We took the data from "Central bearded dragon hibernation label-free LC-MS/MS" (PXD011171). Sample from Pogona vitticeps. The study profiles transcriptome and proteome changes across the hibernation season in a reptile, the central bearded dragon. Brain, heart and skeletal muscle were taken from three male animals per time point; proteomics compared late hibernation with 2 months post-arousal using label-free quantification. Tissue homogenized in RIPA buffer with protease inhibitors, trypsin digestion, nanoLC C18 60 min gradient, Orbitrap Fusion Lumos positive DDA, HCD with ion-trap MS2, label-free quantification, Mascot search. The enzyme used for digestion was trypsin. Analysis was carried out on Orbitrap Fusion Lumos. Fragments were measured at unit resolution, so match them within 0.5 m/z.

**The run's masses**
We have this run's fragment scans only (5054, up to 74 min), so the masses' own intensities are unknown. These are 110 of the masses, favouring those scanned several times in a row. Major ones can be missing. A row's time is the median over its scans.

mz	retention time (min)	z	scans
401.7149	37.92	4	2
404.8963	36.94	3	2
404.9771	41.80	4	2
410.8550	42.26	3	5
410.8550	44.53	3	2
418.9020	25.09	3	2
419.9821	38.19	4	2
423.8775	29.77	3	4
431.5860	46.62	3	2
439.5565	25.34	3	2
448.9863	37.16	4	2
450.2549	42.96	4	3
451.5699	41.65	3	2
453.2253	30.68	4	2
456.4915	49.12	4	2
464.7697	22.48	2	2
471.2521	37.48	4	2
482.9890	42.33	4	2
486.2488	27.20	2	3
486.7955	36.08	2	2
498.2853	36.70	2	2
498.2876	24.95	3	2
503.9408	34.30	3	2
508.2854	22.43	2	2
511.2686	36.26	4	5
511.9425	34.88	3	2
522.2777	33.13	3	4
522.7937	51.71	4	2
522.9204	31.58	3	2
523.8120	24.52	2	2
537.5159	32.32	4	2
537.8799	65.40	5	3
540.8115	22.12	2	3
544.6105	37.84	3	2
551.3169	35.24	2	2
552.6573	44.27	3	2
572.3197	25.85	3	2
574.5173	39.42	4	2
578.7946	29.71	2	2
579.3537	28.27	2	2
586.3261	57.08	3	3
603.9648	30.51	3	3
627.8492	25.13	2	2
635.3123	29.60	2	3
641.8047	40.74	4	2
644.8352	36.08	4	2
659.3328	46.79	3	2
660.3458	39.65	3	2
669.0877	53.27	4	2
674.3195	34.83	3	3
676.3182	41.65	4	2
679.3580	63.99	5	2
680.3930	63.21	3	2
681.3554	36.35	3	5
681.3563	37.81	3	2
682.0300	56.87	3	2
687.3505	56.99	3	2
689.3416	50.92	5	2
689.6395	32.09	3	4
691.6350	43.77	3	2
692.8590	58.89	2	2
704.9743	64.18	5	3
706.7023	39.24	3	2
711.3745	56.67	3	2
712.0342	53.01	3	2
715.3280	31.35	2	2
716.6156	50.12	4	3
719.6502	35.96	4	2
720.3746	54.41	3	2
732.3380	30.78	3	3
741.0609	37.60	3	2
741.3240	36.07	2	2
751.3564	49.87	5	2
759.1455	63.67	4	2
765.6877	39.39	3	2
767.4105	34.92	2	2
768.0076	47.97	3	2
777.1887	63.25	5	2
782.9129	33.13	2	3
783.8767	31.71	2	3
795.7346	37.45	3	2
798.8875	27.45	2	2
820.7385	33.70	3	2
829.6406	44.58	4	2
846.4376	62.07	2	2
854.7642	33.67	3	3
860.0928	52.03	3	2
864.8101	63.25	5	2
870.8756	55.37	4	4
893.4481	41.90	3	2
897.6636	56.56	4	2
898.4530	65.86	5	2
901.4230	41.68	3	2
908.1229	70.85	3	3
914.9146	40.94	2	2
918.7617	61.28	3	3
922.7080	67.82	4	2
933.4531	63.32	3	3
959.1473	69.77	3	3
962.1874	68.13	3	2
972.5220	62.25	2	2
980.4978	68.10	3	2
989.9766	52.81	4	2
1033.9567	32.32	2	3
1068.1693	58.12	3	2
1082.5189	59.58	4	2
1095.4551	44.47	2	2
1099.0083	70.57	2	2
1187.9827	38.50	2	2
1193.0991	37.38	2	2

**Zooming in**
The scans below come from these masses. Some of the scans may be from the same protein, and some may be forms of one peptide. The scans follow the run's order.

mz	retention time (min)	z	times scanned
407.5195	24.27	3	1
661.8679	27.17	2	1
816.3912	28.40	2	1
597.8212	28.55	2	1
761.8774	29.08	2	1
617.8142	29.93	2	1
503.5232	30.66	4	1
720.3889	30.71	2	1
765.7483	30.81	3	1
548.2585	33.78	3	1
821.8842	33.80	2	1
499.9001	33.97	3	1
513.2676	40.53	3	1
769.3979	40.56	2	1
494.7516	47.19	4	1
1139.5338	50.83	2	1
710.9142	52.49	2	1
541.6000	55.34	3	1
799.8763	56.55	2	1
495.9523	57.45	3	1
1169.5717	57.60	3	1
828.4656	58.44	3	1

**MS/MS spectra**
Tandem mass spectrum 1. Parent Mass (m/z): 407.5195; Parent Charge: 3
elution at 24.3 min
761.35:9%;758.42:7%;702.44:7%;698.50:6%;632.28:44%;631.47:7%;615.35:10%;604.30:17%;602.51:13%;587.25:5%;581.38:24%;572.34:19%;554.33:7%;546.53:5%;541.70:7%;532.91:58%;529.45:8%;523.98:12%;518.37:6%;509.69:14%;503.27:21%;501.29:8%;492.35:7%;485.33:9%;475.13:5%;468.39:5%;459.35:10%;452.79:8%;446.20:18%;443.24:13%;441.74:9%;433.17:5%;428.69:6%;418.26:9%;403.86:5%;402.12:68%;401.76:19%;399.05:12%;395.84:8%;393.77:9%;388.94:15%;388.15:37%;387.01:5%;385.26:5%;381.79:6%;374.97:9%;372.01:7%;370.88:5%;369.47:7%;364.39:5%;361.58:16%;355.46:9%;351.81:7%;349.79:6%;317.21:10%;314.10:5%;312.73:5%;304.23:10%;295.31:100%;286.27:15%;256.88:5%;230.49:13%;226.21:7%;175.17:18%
Sequence: RC(cam)EGEERER [0.99]
Fragment assignments: {"175.17": "y1", "304.23": "y2", "295.31": "y4^2+", "388.15": "y6^2+", "452.79": "y7^2+", "532.91": "y8^2+", "317.21": "b2", "446.20": "b3", "503.27": "b4", "632.28": "b5", "761.35": "b6", "459.35": "b7^2+", "443.24": "y3-17", "572.34": "y4-17", "758.42": "y6-17", "418.26": "a3", "286.27": "y4-18^2+ or y2-18", "523.98": "b8^2+ or y8-18^2+", "401.76": "prec-18^3+"}

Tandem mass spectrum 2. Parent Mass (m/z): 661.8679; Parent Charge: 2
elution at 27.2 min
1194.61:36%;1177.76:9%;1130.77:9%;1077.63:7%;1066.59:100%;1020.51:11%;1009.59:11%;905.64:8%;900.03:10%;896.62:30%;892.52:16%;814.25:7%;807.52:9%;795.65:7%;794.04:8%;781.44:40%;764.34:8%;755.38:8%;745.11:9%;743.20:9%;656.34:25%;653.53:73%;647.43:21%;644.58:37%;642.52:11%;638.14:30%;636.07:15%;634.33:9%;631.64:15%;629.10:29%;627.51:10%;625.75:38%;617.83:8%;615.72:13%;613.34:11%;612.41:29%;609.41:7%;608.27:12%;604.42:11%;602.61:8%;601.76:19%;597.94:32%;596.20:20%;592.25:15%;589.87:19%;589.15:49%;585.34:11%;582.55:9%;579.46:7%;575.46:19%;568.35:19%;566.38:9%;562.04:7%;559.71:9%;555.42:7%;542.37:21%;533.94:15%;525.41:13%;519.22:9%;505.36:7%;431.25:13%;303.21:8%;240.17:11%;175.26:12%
Sequence: KQGLDNVHKQR [0.99]
Fragment assignments: {"175.26": "y1", "303.21": "y2", "431.25": "y3", "568.35": "y4", "781.44": "y6", "896.62": "y7", "1009.59": "y8", "505.36": "y8^2+", "1066.59": "y9", "533.94": "y9^2+", "1194.61": "y10", "597.94": "y10^2+", "542.37": "b5", "656.34": "b6", "755.38": "b7", "892.52": "b8", "1020.51": "b9", "240.17": "b2-17"}

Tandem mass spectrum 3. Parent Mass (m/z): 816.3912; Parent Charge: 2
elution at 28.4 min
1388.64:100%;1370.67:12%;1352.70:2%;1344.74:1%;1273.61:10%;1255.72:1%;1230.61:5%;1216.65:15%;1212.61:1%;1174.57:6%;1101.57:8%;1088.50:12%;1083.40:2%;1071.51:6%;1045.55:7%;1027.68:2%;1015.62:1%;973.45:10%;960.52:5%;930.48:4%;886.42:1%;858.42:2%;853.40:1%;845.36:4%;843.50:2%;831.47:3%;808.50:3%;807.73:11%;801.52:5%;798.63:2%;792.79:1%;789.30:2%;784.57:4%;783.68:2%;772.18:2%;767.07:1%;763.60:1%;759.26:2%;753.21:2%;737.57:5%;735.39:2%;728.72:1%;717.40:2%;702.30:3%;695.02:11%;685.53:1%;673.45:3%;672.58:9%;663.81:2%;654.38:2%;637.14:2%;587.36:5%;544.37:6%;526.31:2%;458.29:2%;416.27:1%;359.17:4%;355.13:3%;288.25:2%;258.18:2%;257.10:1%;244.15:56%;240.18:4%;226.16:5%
Sequence: SAEKKQEEDEVDPK [0.99]
Fragment assignments: {"244.15": "y2", "359.17": "y3", "458.29": "y4", "587.36": "y5", "702.30": "y6", "831.47": "y7", "960.52": "y8", "1088.50": "y9", "1216.65": "y10", "737.57": "y12^2+", "544.37": "b5", "672.58": "b6", "801.52": "b7", "930.48": "b8", "1045.55": "b9", "1174.57": "b10", "1273.61": "b11", "1388.64": "b12", "695.02": "b12^2+", "226.16": "y2-18", "1071.51": "y9-17", "784.57": "b7-17", "1370.67": "b12-18", "807.73": "prec-18^2+", "673.45": "b6 13C"}

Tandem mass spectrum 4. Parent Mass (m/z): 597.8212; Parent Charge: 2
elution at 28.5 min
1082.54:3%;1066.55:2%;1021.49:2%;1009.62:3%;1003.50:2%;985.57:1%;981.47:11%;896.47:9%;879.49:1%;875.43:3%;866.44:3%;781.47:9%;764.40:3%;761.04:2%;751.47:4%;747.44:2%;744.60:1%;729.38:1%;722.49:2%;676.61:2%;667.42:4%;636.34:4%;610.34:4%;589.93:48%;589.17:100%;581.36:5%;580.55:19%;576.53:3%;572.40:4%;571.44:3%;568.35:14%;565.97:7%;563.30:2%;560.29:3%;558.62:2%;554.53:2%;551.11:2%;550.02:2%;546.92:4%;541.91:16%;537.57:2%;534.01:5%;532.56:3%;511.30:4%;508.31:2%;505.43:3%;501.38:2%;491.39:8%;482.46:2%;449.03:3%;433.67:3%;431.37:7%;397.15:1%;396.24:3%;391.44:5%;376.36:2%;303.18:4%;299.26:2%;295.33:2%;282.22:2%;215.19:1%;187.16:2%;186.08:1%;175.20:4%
Against scan 2, the neutral mass is about 128.09 Da lighter. Recurring here: that scan's y2, y3, y4, y6, y7, y8, y8^2+ and y9^2+.
Sequence: QGLDNVHKQR [0.99]
Fragment assignments: {"175.20": "y1", "303.18": "y2", "431.37": "y3", "568.35": "y4", "667.42": "y5", "781.47": "y6", "391.44": "y6^2+", "896.47": "y7", "1009.62": "y8", "505.43": "y8^2+", "534.01": "y9^2+", "186.08": "b2", "396.24": "b4-18", "511.30": "b5-17", "610.34": "b6-17", "747.44": "b7-17", "875.43": "b8-17", "1003.50": "b9-17", "589.17": "prec-18^2+"}

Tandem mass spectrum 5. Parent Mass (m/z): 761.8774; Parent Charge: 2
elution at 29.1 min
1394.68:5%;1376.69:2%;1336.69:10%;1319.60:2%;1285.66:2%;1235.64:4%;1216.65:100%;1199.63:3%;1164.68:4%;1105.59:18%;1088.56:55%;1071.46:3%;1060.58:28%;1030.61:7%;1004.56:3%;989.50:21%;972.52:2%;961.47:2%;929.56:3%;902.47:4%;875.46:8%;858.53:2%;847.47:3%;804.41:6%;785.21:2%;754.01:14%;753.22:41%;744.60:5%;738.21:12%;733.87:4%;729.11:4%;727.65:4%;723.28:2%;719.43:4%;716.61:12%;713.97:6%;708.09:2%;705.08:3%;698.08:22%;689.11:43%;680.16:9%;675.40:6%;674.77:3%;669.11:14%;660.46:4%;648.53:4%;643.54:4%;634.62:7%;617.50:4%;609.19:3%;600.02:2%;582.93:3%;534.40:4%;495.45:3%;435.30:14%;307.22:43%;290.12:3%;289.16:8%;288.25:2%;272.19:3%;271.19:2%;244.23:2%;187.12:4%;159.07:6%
Sequence: SVTAC(cam)REANVKC(cam)K [0.99]
Fragment assignments: {"307.22": "y2", "435.30": "y3", "534.40": "y4", "648.53": "y5", "719.43": "y6", "1004.56": "y8", "1164.68": "y9", "582.93": "y9^2+", "1235.64": "y10", "1336.69": "y11", "669.11": "y11^2+", "187.12": "b2", "288.25": "b3", "675.40": "b6", "804.41": "b7", "875.46": "b8", "989.50": "b9", "1088.56": "b10", "1216.65": "b11", "1376.69": "b12", "689.11": "b12^2+", "289.16": "y2-18", "1319.60": "y11-17", "271.19": "b3-17", "858.53": "b8-17", "972.52": "b9-17", "1071.46": "b10-17", "1199.63": "b11-17", "159.07": "a2", "847.47": "a8", "961.47": "a9", "1060.58": "a10", "753.22": "prec-18^2+"}

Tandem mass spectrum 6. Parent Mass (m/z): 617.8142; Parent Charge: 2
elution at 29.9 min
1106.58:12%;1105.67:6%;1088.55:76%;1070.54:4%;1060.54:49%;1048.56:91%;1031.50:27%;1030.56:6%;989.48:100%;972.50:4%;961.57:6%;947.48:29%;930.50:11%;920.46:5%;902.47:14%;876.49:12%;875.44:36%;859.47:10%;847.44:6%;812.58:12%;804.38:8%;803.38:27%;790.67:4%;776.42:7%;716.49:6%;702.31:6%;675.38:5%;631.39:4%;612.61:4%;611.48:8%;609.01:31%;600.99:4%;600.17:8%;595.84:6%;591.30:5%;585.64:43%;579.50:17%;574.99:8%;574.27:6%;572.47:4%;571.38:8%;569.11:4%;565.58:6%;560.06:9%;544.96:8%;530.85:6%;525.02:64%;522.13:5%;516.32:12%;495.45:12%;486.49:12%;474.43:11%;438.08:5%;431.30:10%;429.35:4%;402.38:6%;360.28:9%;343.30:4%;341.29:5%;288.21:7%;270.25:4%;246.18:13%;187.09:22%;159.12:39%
Compared with scan 5, the neutral mass is about 288.13 Da lighter. Shared peaks include that scan's b2, b3, b6, b7, b8, b9 and b10. Shifted by that mass, divided by the ion's charge: that scan's b12^2+ to 544.96 (b10^2+ here), y4 to 246.18 (y2 here), y5 to 360.28 (y3 here), y6 to 431.30 (y4 here), y8 to 716.49 (y6 here).
Sequence: SVTAC(cam)REANVK [0.99]
Fragment assignments: {"246.18": "y2", "360.28": "y3", "431.30": "y4", "716.49": "y6", "876.49": "y7", "947.48": "y8", "474.43": "y8^2+", "1048.56": "y9", "525.02": "y9^2+", "574.27": "y10^2+", "187.09": "b2", "288.21": "b3", "675.38": "b6", "804.38": "b7", "875.44": "b8", "989.48": "b9", "495.45": "b9^2+", "1088.55": "b10", "544.96": "b10^2+", "343.30": "y3-17", "859.47": "y7-17", "930.50": "y8-17", "1030.56": "y9-18", "1031.50": "y9-17", "270.25": "b3-18", "341.29": "b4-18", "972.50": "b9-17", "1070.54": "b10-18", "159.12": "a2", "776.42": "a7", "847.44": "a8", "961.57": "a9", "609.01": "prec-18^2+"}

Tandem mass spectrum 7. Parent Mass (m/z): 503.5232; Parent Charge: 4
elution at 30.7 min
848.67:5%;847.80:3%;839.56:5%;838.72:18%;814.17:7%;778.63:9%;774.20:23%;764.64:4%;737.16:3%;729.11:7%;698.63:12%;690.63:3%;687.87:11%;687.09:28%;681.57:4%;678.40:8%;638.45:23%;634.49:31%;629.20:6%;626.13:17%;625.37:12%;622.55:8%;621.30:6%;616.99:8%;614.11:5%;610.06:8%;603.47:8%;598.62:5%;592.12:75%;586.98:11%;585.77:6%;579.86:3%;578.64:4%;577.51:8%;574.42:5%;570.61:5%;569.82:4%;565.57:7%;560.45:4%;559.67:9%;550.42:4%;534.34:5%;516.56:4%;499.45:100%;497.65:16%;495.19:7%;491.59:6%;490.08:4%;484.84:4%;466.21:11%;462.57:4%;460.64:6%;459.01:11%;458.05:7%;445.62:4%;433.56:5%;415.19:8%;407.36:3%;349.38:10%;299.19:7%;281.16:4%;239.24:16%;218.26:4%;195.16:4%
Sequence: HTPESSPGPKPRPASPAVAK [0.99]
Fragment assignments: {"218.26": "y2", "497.65": "y10^2+", "610.06": "y12^2+", "638.45": "y13^2+", "687.09": "y14^2+", "774.20": "y16^2+", "838.72": "y17^2+", "592.12": "y18^3+", "239.24": "b2", "621.30": "b6-18", "559.67": "y17^3+ or b17-18^3+", "625.37": "y7-18 or y19^3+", "499.45": "prec-18^4+"}

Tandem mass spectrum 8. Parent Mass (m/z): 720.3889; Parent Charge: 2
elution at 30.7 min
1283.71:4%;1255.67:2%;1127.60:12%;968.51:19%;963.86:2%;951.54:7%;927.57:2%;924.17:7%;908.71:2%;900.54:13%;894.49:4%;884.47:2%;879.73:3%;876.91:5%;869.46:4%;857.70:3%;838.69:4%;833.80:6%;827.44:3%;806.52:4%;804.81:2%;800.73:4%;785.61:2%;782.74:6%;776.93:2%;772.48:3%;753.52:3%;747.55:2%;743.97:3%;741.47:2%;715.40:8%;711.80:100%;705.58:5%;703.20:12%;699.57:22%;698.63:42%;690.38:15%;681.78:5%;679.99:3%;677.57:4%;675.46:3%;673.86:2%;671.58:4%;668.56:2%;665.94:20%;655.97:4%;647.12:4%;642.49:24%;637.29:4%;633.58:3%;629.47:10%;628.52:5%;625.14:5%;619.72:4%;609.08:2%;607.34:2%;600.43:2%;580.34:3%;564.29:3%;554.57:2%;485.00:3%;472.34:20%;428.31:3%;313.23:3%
Sequence: RRPATSSPDVTPR [0.80]; else something else [0.20]
Fragment assignments: {"472.34": "y4", "1127.60": "y11", "1283.71": "y12", "642.49": "y12^2+", "313.23": "b2", "968.51": "b9", "753.52": "y7-18", "951.54": "b9-17", "711.80": "prec-18^2+"}

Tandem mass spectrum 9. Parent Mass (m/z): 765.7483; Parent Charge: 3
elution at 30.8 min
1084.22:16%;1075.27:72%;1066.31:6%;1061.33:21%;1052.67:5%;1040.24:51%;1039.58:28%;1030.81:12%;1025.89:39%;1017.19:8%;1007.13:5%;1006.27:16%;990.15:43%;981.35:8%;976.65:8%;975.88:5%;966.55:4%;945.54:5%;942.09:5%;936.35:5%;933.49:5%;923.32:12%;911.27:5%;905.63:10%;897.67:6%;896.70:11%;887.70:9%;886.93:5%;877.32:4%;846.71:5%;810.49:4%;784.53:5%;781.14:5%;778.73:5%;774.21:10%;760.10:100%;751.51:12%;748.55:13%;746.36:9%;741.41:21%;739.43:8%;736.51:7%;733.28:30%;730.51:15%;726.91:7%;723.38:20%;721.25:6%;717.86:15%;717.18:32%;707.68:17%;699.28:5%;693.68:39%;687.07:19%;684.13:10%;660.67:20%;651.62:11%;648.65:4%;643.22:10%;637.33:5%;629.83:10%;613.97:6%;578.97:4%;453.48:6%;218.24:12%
Relative to scan 7, the neutral mass is about 284.16 Da heavier. The peaks in common include scan 7's y2, y14^2+ and y16^2+.
Sequence: QRHTPESSPGPKPRPASPAVAK [0.99]
Fragment assignments: {"218.24": "y2", "896.70": "y9", "687.07": "y14^2+", "730.51": "y15^2+", "774.21": "y16^2+", "1006.27": "y20^2+", "1084.22": "y21^2+", "923.32": "b8", "778.73": "b14^2+", "990.15": "b19^2+", "660.67": "b19^3+", "1039.58": "b20^2+", "693.68": "b20^3+", "1075.27": "b21^2+", "717.18": "b21^3+", "976.65": "y10-17", "578.97": "b11-18^2+", "981.35": "b19-18^2+", "1030.81": "b20-18^2+", "643.22": "y7 or b12-18^2+", "723.38": "y21^3+ or y8-17", "760.10": "prec-18^3+", "897.67": "y9 13C"}

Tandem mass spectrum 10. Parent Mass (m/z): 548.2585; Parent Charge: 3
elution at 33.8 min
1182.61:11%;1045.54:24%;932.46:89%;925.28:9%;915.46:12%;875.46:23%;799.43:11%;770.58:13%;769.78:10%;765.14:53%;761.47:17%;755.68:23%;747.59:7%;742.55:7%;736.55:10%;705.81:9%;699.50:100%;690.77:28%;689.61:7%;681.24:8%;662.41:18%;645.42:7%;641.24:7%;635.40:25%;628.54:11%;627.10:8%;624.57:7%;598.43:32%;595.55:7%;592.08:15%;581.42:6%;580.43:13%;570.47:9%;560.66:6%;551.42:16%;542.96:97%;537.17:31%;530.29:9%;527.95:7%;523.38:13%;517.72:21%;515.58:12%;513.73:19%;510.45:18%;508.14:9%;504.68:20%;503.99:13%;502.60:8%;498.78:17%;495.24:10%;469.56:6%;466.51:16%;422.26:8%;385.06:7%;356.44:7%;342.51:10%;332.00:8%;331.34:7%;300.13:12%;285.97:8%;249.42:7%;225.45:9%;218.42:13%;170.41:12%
Sequence: NMKSHLGNVREQDD [0.99]
Fragment assignments: {"662.41": "y5", "332.00": "y5^2+", "761.47": "y6", "875.46": "y7", "932.46": "y8", "1045.54": "y9", "523.38": "y9^2+", "1182.61": "y10", "592.08": "y10^2+", "635.40": "y11^2+", "699.50": "y12^2+", "765.14": "y13^2+", "510.45": "y13^3+", "598.43": "b5", "385.06": "b7^2+", "755.68": "b13^2+", "645.42": "y5-17", "915.46": "y8-17", "580.43": "b5-18"}

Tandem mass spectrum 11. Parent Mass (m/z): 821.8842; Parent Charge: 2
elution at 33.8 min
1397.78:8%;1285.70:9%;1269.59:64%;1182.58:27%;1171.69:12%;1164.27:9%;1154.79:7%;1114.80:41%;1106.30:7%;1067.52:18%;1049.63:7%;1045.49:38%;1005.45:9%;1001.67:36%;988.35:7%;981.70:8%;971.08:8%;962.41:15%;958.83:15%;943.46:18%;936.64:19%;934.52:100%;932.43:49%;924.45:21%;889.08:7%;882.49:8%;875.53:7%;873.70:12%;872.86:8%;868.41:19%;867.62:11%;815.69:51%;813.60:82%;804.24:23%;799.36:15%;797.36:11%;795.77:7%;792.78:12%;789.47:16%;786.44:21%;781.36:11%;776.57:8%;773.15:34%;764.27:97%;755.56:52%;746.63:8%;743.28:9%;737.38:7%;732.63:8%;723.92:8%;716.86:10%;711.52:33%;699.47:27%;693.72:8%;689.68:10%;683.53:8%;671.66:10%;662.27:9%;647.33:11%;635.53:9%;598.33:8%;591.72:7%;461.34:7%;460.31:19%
Same neutral mass as scan 10, in a different charge state and at about the same time. The peaks in common include scan 10's y5, y7, y8, y9, y10, y10^2+, y11^2+ and y12^2+.
Sequence: NMKSHLGNVREQDD [0.99]
Fragment assignments: {"662.27": "y5", "875.53": "y7", "932.43": "y8", "1045.49": "y9", "1182.58": "y10", "591.72": "y10^2+", "1269.59": "y11", "635.53": "y11^2+", "1397.78": "y12", "699.47": "y12^2+", "598.33": "b5", "711.52": "b6", "882.49": "b8", "981.70": "b9", "755.56": "b13^2+", "743.28": "y6-18"}

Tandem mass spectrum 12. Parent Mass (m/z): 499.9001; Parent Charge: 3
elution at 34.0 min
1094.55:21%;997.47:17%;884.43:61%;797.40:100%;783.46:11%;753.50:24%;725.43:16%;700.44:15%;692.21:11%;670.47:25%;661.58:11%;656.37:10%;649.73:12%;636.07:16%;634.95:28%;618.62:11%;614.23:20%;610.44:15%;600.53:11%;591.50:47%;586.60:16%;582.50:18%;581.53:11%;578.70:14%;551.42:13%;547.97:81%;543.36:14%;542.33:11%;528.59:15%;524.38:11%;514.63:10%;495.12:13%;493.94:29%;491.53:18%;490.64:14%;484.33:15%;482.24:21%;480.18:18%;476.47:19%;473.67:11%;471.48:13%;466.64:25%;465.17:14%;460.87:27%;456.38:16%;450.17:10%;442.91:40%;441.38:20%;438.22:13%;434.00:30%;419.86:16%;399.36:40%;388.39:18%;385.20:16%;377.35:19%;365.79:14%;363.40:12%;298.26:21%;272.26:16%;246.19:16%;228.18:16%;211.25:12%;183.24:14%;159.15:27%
Sequence: SASASPLSPC(cam)NNHR [0.99]
Fragment assignments: {"700.44": "y5", "797.40": "y6", "399.36": "y6^2+", "884.43": "y7", "442.91": "y7^2+", "997.47": "y8", "1094.55": "y9", "547.97": "y9^2+", "591.50": "y10^2+", "670.47": "y12^2+", "159.15": "b2", "246.19": "b3", "228.18": "b3-18", "493.94": "prec-18^3+"}

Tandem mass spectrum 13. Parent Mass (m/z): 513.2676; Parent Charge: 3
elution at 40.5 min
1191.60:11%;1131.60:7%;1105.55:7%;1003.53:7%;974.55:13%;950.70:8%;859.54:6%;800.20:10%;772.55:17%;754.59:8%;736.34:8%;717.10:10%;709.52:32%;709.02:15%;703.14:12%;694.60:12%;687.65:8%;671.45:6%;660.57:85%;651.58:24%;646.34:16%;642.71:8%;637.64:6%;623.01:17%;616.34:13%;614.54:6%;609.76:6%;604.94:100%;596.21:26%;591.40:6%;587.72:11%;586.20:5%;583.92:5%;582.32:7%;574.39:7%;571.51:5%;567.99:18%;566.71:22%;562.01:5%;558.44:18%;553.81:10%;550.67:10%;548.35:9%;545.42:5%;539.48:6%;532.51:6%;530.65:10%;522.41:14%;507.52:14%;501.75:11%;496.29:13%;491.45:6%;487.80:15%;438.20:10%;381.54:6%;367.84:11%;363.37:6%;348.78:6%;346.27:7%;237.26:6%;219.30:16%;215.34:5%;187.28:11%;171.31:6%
Sequence: TSKKITISDC(cam)GQLS [0.99]
Fragment assignments: {"219.30": "y2", "558.44": "b5", "772.55": "b7", "859.54": "b8", "974.55": "b9", "487.80": "b9^2+", "567.99": "b10^2+", "1191.60": "b11", "596.21": "b11^2+", "660.57": "b12^2+", "717.10": "b13^2+", "754.59": "b7-18", "651.58": "b12-18^2+", "507.52": "prec-18^3+"}

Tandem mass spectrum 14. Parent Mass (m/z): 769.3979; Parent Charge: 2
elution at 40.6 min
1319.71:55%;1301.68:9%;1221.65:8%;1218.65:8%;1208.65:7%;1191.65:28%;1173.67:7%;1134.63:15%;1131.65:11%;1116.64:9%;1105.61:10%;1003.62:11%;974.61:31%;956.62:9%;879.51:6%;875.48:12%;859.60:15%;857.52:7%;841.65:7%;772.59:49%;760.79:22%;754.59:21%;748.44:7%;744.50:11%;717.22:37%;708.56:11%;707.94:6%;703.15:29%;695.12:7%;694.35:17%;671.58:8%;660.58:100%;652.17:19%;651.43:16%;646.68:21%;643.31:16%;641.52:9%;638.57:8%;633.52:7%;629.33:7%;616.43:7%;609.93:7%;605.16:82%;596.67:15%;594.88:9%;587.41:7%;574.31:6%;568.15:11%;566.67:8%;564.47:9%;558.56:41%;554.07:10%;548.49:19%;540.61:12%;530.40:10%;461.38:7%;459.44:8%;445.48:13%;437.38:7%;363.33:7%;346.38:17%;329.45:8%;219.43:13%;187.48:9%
The same neutral mass as scan 13, in a different charge state and at about the same time. Shared peaks include that scan's b5, b7, b8, b9, b11, b12^2+ and b13^2+.
Sequence: TSKKITISDC(cam)GQLS [0.99]
Fragment assignments: {"564.47": "y5", "879.51": "y8", "1221.65": "y11", "445.48": "b4", "558.56": "b5", "772.59": "b7", "859.60": "b8", "974.61": "b9", "1134.63": "b10", "1191.65": "b11", "1319.71": "b12", "660.58": "b12^2+", "717.22": "b13^2+", "748.44": "y7-18", "641.52": "b6-18", "754.59": "b7-18", "841.65": "b8-18", "956.62": "b9-18", "1116.64": "b10-18", "1173.67": "b11-18", "1301.68": "b12-18", "530.40": "a5", "760.79": "prec-18^2+"}

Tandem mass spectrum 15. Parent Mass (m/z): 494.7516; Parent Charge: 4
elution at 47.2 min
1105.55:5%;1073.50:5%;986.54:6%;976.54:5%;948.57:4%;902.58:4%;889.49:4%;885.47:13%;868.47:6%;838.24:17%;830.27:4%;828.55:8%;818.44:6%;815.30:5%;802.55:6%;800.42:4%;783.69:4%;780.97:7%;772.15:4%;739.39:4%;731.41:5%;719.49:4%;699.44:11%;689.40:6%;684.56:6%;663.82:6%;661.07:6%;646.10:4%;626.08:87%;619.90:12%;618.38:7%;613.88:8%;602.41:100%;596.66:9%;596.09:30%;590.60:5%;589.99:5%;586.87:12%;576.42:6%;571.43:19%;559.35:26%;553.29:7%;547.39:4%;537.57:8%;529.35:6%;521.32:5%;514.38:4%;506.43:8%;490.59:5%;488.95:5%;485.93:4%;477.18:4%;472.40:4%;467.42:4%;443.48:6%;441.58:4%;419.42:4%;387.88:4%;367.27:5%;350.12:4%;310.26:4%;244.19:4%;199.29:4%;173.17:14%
Sequence: TAENFRALSTGEKGFGYK [0.99]
Fragment assignments: {"310.26": "y2", "367.27": "y3", "514.38": "y4", "571.43": "y5", "699.44": "y6", "828.55": "y7", "885.47": "y8", "986.54": "y9", "780.97": "y14^2+", "838.24": "y15^2+", "559.35": "y15^3+", "902.58": "y16^2+", "602.41": "y16^3+", "626.08": "y17^3+", "173.17": "b2", "719.49": "b6", "868.47": "y8-17", "596.09": "y16-18^3+"}

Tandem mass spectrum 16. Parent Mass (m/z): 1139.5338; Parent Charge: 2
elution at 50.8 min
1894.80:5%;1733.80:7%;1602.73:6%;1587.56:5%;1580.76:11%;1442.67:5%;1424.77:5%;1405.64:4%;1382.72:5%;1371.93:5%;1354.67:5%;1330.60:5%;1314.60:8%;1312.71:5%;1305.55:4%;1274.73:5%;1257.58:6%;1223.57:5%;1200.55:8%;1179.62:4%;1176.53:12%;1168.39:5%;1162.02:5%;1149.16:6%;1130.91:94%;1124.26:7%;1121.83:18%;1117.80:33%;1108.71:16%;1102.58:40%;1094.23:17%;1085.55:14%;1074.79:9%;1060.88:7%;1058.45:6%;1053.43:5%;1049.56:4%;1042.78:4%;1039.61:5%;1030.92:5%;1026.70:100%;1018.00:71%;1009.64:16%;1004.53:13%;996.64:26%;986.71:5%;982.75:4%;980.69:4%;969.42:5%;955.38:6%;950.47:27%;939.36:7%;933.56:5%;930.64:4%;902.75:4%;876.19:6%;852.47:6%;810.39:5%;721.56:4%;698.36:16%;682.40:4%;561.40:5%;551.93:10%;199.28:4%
Sequence: IIPGFMC(cam)QGGDFTRHNGTGGR [0.90]
Fragment assignments: {"561.40": "y6", "698.36": "y7", "955.38": "y9", "1102.58": "y10", "551.93": "y10^2+", "1274.73": "y12", "810.39": "y15^2+", "1026.70": "y19^2+", "1004.53": "b9", "1176.53": "b11", "1424.77": "b13", "1580.76": "b14", "1085.55": "y10-17", "1200.55": "y11-17", "1257.58": "y12-17", "1314.60": "y13-17", "1442.67": "y14-17", "1602.73": "y15-17", "1733.80": "y16-17", "1305.55": "b12-18", "199.28": "a2", "1130.91": "prec-18^2+"}

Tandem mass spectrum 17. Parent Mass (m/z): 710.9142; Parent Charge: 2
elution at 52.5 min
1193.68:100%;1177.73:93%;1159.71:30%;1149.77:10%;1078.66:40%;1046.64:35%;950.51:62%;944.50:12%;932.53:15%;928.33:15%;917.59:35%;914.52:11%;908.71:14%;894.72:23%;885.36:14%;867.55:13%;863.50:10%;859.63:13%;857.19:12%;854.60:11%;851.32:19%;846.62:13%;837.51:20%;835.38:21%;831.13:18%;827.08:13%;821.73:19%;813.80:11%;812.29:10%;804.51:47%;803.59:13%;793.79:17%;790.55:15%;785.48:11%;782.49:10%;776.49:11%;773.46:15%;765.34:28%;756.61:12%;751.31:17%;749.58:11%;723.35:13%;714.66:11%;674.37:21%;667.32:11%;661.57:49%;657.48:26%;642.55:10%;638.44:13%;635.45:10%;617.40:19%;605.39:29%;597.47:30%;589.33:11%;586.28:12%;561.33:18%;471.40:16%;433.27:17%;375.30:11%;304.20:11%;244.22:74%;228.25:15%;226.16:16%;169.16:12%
Sequence: VKFELFADKVPK [0.99]
Fragment assignments: {"244.22": "y2", "471.40": "y4", "586.28": "y5", "657.48": "y6", "804.51": "y7", "917.59": "y8", "1046.64": "y9", "1193.68": "y10", "597.47": "y10^2+", "661.57": "y11^2+", "228.25": "b2", "375.30": "b3", "617.40": "b5", "835.38": "b7", "950.51": "b8", "1078.66": "b9", "1177.73": "b10", "226.16": "y2-18", "932.53": "b8-18", "1159.71": "b10-18", "589.33": "a5 or b10^2+"}

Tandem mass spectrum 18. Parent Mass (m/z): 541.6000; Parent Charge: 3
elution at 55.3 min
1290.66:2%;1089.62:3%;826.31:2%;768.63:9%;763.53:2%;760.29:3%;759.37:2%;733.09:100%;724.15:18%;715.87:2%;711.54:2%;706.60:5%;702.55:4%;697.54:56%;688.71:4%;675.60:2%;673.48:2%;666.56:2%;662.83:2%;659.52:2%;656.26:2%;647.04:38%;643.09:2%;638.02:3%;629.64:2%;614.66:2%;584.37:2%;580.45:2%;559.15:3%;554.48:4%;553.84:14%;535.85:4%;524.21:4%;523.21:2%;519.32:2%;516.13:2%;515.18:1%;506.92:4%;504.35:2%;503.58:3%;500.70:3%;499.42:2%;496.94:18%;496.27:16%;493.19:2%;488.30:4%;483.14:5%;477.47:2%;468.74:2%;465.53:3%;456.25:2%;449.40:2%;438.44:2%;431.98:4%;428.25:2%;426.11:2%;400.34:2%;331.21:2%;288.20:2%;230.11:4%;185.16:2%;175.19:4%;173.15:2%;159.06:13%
Sequence: SAATWDERFAALER [0.99]
Fragment assignments: {"175.19": "y1", "488.30": "y4", "431.98": "y7^2+", "496.27": "y8^2+", "553.84": "y9^2+", "647.04": "y10^2+", "697.54": "y11^2+", "733.09": "y12^2+", "768.63": "y13^2+", "230.11": "b3", "331.21": "b4", "1089.62": "y9-17", "638.02": "y10-18^2+", "715.87": "b13-18^2+", "535.85": "prec-18^3+"}

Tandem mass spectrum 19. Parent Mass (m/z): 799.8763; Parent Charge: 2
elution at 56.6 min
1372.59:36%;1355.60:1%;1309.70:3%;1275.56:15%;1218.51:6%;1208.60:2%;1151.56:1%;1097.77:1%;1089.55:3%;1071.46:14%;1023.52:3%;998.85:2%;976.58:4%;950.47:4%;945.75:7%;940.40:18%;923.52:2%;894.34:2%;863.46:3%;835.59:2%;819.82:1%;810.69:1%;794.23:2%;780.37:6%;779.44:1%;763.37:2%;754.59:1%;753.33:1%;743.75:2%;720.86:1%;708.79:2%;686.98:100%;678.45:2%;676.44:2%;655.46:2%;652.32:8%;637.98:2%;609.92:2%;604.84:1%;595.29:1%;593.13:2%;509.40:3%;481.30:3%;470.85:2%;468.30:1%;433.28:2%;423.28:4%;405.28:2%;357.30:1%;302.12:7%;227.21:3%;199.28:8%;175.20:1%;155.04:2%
Compared with scan 16, this peptide measures about 679.31 Da lighter. Shifted by that mass, divided by the ion's charge: scan 16's y10 to 423.28 (y3 here), y12 to 595.29 (y5 here), y15^2+ to 470.85 (y8^2+ here), y19^2+ to 686.98 (y12^2+ here).
Sequence: IIPGFMC(cam)QGGDFTR [0.99]
Fragment assignments: {"423.28": "y3", "595.29": "y5", "652.32": "y6", "780.37": "y7", "940.40": "y8", "470.85": "y8^2+", "1071.46": "y9", "1218.51": "y10", "609.92": "y10^2+", "1275.56": "y11", "1372.59": "y12", "686.98": "y12^2+", "227.21": "b2", "405.28": "y3-18", "199.28": "a2", "976.58": "a9"}

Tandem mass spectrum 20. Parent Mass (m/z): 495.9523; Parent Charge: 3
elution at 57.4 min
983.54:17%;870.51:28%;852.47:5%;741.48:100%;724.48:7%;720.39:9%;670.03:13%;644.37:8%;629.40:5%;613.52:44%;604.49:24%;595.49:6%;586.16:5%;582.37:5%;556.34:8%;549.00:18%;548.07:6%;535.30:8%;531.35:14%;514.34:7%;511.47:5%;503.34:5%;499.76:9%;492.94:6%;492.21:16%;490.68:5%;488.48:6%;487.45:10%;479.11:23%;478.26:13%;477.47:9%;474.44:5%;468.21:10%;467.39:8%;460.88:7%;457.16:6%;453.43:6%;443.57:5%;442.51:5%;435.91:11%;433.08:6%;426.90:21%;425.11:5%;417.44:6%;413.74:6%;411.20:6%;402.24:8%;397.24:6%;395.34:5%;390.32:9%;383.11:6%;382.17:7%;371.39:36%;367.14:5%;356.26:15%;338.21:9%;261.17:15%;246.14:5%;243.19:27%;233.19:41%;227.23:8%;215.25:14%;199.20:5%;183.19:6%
Sequence: FLELLEPLNNRK [0.99]
Fragment assignments: {"417.44": "y3", "531.35": "y4", "644.37": "y5", "741.48": "y6", "371.39": "y6^2+", "870.51": "y7", "435.91": "y7^2+", "983.54": "y8", "492.21": "y8^2+", "549.00": "y9^2+", "613.52": "y10^2+", "670.03": "y11^2+", "261.17": "b2", "390.32": "b3", "503.34": "b4", "478.26": "b8^2+", "535.30": "b9^2+", "514.34": "y4-17", "724.48": "y6-17", "852.47": "y7-18", "426.90": "y7-18^2+", "604.49": "y10-18^2+", "243.19": "b2-18", "233.19": "a2"}

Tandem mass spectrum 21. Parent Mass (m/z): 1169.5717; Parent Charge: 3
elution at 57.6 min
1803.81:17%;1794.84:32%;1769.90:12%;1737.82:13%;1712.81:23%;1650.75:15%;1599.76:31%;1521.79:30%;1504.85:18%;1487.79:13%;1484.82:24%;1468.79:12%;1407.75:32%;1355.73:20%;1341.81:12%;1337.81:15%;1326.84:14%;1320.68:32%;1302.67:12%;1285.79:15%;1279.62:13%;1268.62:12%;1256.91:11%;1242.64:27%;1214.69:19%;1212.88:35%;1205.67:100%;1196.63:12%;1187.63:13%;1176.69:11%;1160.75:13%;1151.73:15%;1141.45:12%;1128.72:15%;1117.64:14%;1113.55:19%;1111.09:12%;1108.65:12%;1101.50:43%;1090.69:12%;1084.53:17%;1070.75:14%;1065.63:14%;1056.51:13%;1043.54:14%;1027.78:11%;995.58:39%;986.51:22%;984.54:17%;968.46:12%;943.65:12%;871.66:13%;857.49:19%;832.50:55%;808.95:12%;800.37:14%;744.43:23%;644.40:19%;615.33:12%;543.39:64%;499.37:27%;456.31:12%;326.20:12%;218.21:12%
Sequence: AKVSLPGTTEEELEDLGSENSDPLYSTTPEVKA [0.99]
Fragment assignments: {"218.21": "y2", "543.39": "y5", "644.40": "y6", "832.50": "y8", "995.58": "y9", "1108.65": "y10", "1205.67": "y11", "1320.68": "y12", "1407.75": "y13", "1521.79": "y14", "1650.75": "y15", "1737.82": "y16", "1794.84": "y17", "1326.84": "y24^2+", "1504.85": "y28^2+", "499.37": "b5", "984.54": "b10", "1113.55": "b11", "1242.64": "b12", "1355.73": "b13", "1484.82": "b14", "1599.76": "b15", "800.37": "b15^2+", "1712.81": "b16", "1769.90": "b17", "1151.73": "b22^2+", "1256.91": "b24^2+", "1090.69": "y10-18", "1187.63": "y11-18", "1302.67": "y12-18", "1337.81": "b13-18", "1214.69": "a12"}

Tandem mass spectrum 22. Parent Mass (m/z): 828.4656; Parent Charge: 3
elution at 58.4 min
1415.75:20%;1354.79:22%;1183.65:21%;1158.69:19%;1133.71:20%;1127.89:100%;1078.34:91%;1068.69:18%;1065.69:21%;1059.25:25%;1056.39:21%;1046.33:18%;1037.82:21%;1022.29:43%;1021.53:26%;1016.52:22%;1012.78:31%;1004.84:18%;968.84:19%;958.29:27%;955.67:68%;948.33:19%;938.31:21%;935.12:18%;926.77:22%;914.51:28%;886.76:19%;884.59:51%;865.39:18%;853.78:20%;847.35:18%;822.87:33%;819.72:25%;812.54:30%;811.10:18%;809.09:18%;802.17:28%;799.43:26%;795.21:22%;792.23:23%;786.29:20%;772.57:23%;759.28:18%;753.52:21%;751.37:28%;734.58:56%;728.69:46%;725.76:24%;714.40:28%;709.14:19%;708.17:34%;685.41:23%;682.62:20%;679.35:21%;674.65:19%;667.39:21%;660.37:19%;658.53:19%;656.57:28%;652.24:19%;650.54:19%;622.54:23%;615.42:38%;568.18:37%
Sequence: TKVIESTQELGNDLAGVIALQRK [0.99]
Fragment assignments: {"615.42": "y5", "728.69": "y6", "884.59": "y8", "955.67": "y9", "1068.69": "y10", "1183.65": "y11", "1354.79": "y13", "734.58": "y14^2+", "1021.53": "y19^2+", "1078.34": "y20^2+", "1127.89": "y21^2+", "658.53": "b6", "759.28": "b7", "1016.52": "b9", "1415.75": "b13", "708.17": "b13^2+", "935.12": "b18^2+", "822.87": "prec-18^3+"}

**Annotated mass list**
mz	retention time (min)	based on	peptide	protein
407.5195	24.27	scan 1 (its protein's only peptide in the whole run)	RC(cam)EGEERER	RCAN1 (rests on one peptide)
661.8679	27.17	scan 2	KQGLDNVHKQR	KLC1
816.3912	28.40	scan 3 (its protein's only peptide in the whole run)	SAEKKQEEDEVDPK	PTMS (rests on one peptide)
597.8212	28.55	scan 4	QGLDNVHKQR	KLC1
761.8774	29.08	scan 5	SVTAC(cam)REANVKC(cam)K	SYP
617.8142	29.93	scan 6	SVTAC(cam)REANVK	SYP
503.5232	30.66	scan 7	HTPESSPGPKPRPASPAVAK	MAP7D1
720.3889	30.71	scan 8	RRPATSSPDVTPR (uncertain)	MAP7D1, if the peptide is right
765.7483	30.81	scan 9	QRHTPESSPGPKPRPASPAVAK	MAP7D1
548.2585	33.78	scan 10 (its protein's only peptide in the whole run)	NMKSHLGNVREQDD	PCNP (rests on one peptide)
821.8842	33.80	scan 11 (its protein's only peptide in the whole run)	NMKSHLGNVREQDD	PCNP (rests on one peptide)
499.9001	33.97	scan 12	SASASPLSPC(cam)NNHR	MAP7D1
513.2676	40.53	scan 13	TSKKITISDC(cam)GQLS	PPIA
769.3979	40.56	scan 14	TSKKITISDC(cam)GQLS	PPIA
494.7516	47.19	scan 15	TAENFRALSTGEKGFGYK	PPIA
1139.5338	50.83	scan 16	IIPGFMC(cam)QGGDFTRHNGTGGR	PPIA
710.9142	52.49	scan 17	VKFELFADKVPK	PPIA
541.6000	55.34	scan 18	SAATWDERFAALER	SPTBN1
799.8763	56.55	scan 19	IIPGFMC(cam)QGGDFTR	PPIA
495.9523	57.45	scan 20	FLELLEPLNNRK	SPTBN1
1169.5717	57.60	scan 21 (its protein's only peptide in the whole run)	AKVSLPGTTEEELEDLGSENSDPLYSTTPEVKA	STRAP (rests on one peptide)
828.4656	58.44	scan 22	TKVIESTQELGNDLAGVIALQRK	SPTBN1

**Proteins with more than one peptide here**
- Scans 2 and 4: 2 peptides of Kinesin light chain (KLC1, A0A6J0UV87). These scans cover residues 495-505 of its 637 residues.
- Scans 5 and 6: 2 peptides of Synaptophysin (SYP, A0A6J0TK06). These scans cover residues 174-186 of its 298 residues.
- Scans 7, 9 and 12: 3 peptides of MAP7 domain-containing protein 1 isoform X1 (MAP7D1, A0ABM5ET74). These scans cover residues 385-398 and 460-481 of its 855 residues. Scan 8 may belong here too.
- Scans 13, 14, 15, 16, 17 and 19: 5 peptides of Peptidyl-prolyl cis-trans isomerase (PPIA, A0A6J0UGD9). These scans cover residues 20-49, 56-76 and 152-165 of its 165 residues.
- Scans 18, 20 and 22: 3 peptides of Spectrin beta chain (SPTBN1, A0ABM5FDW6). These scans cover residues 975-997, 1467-1478 and 2064-2077 of its 2359 residues.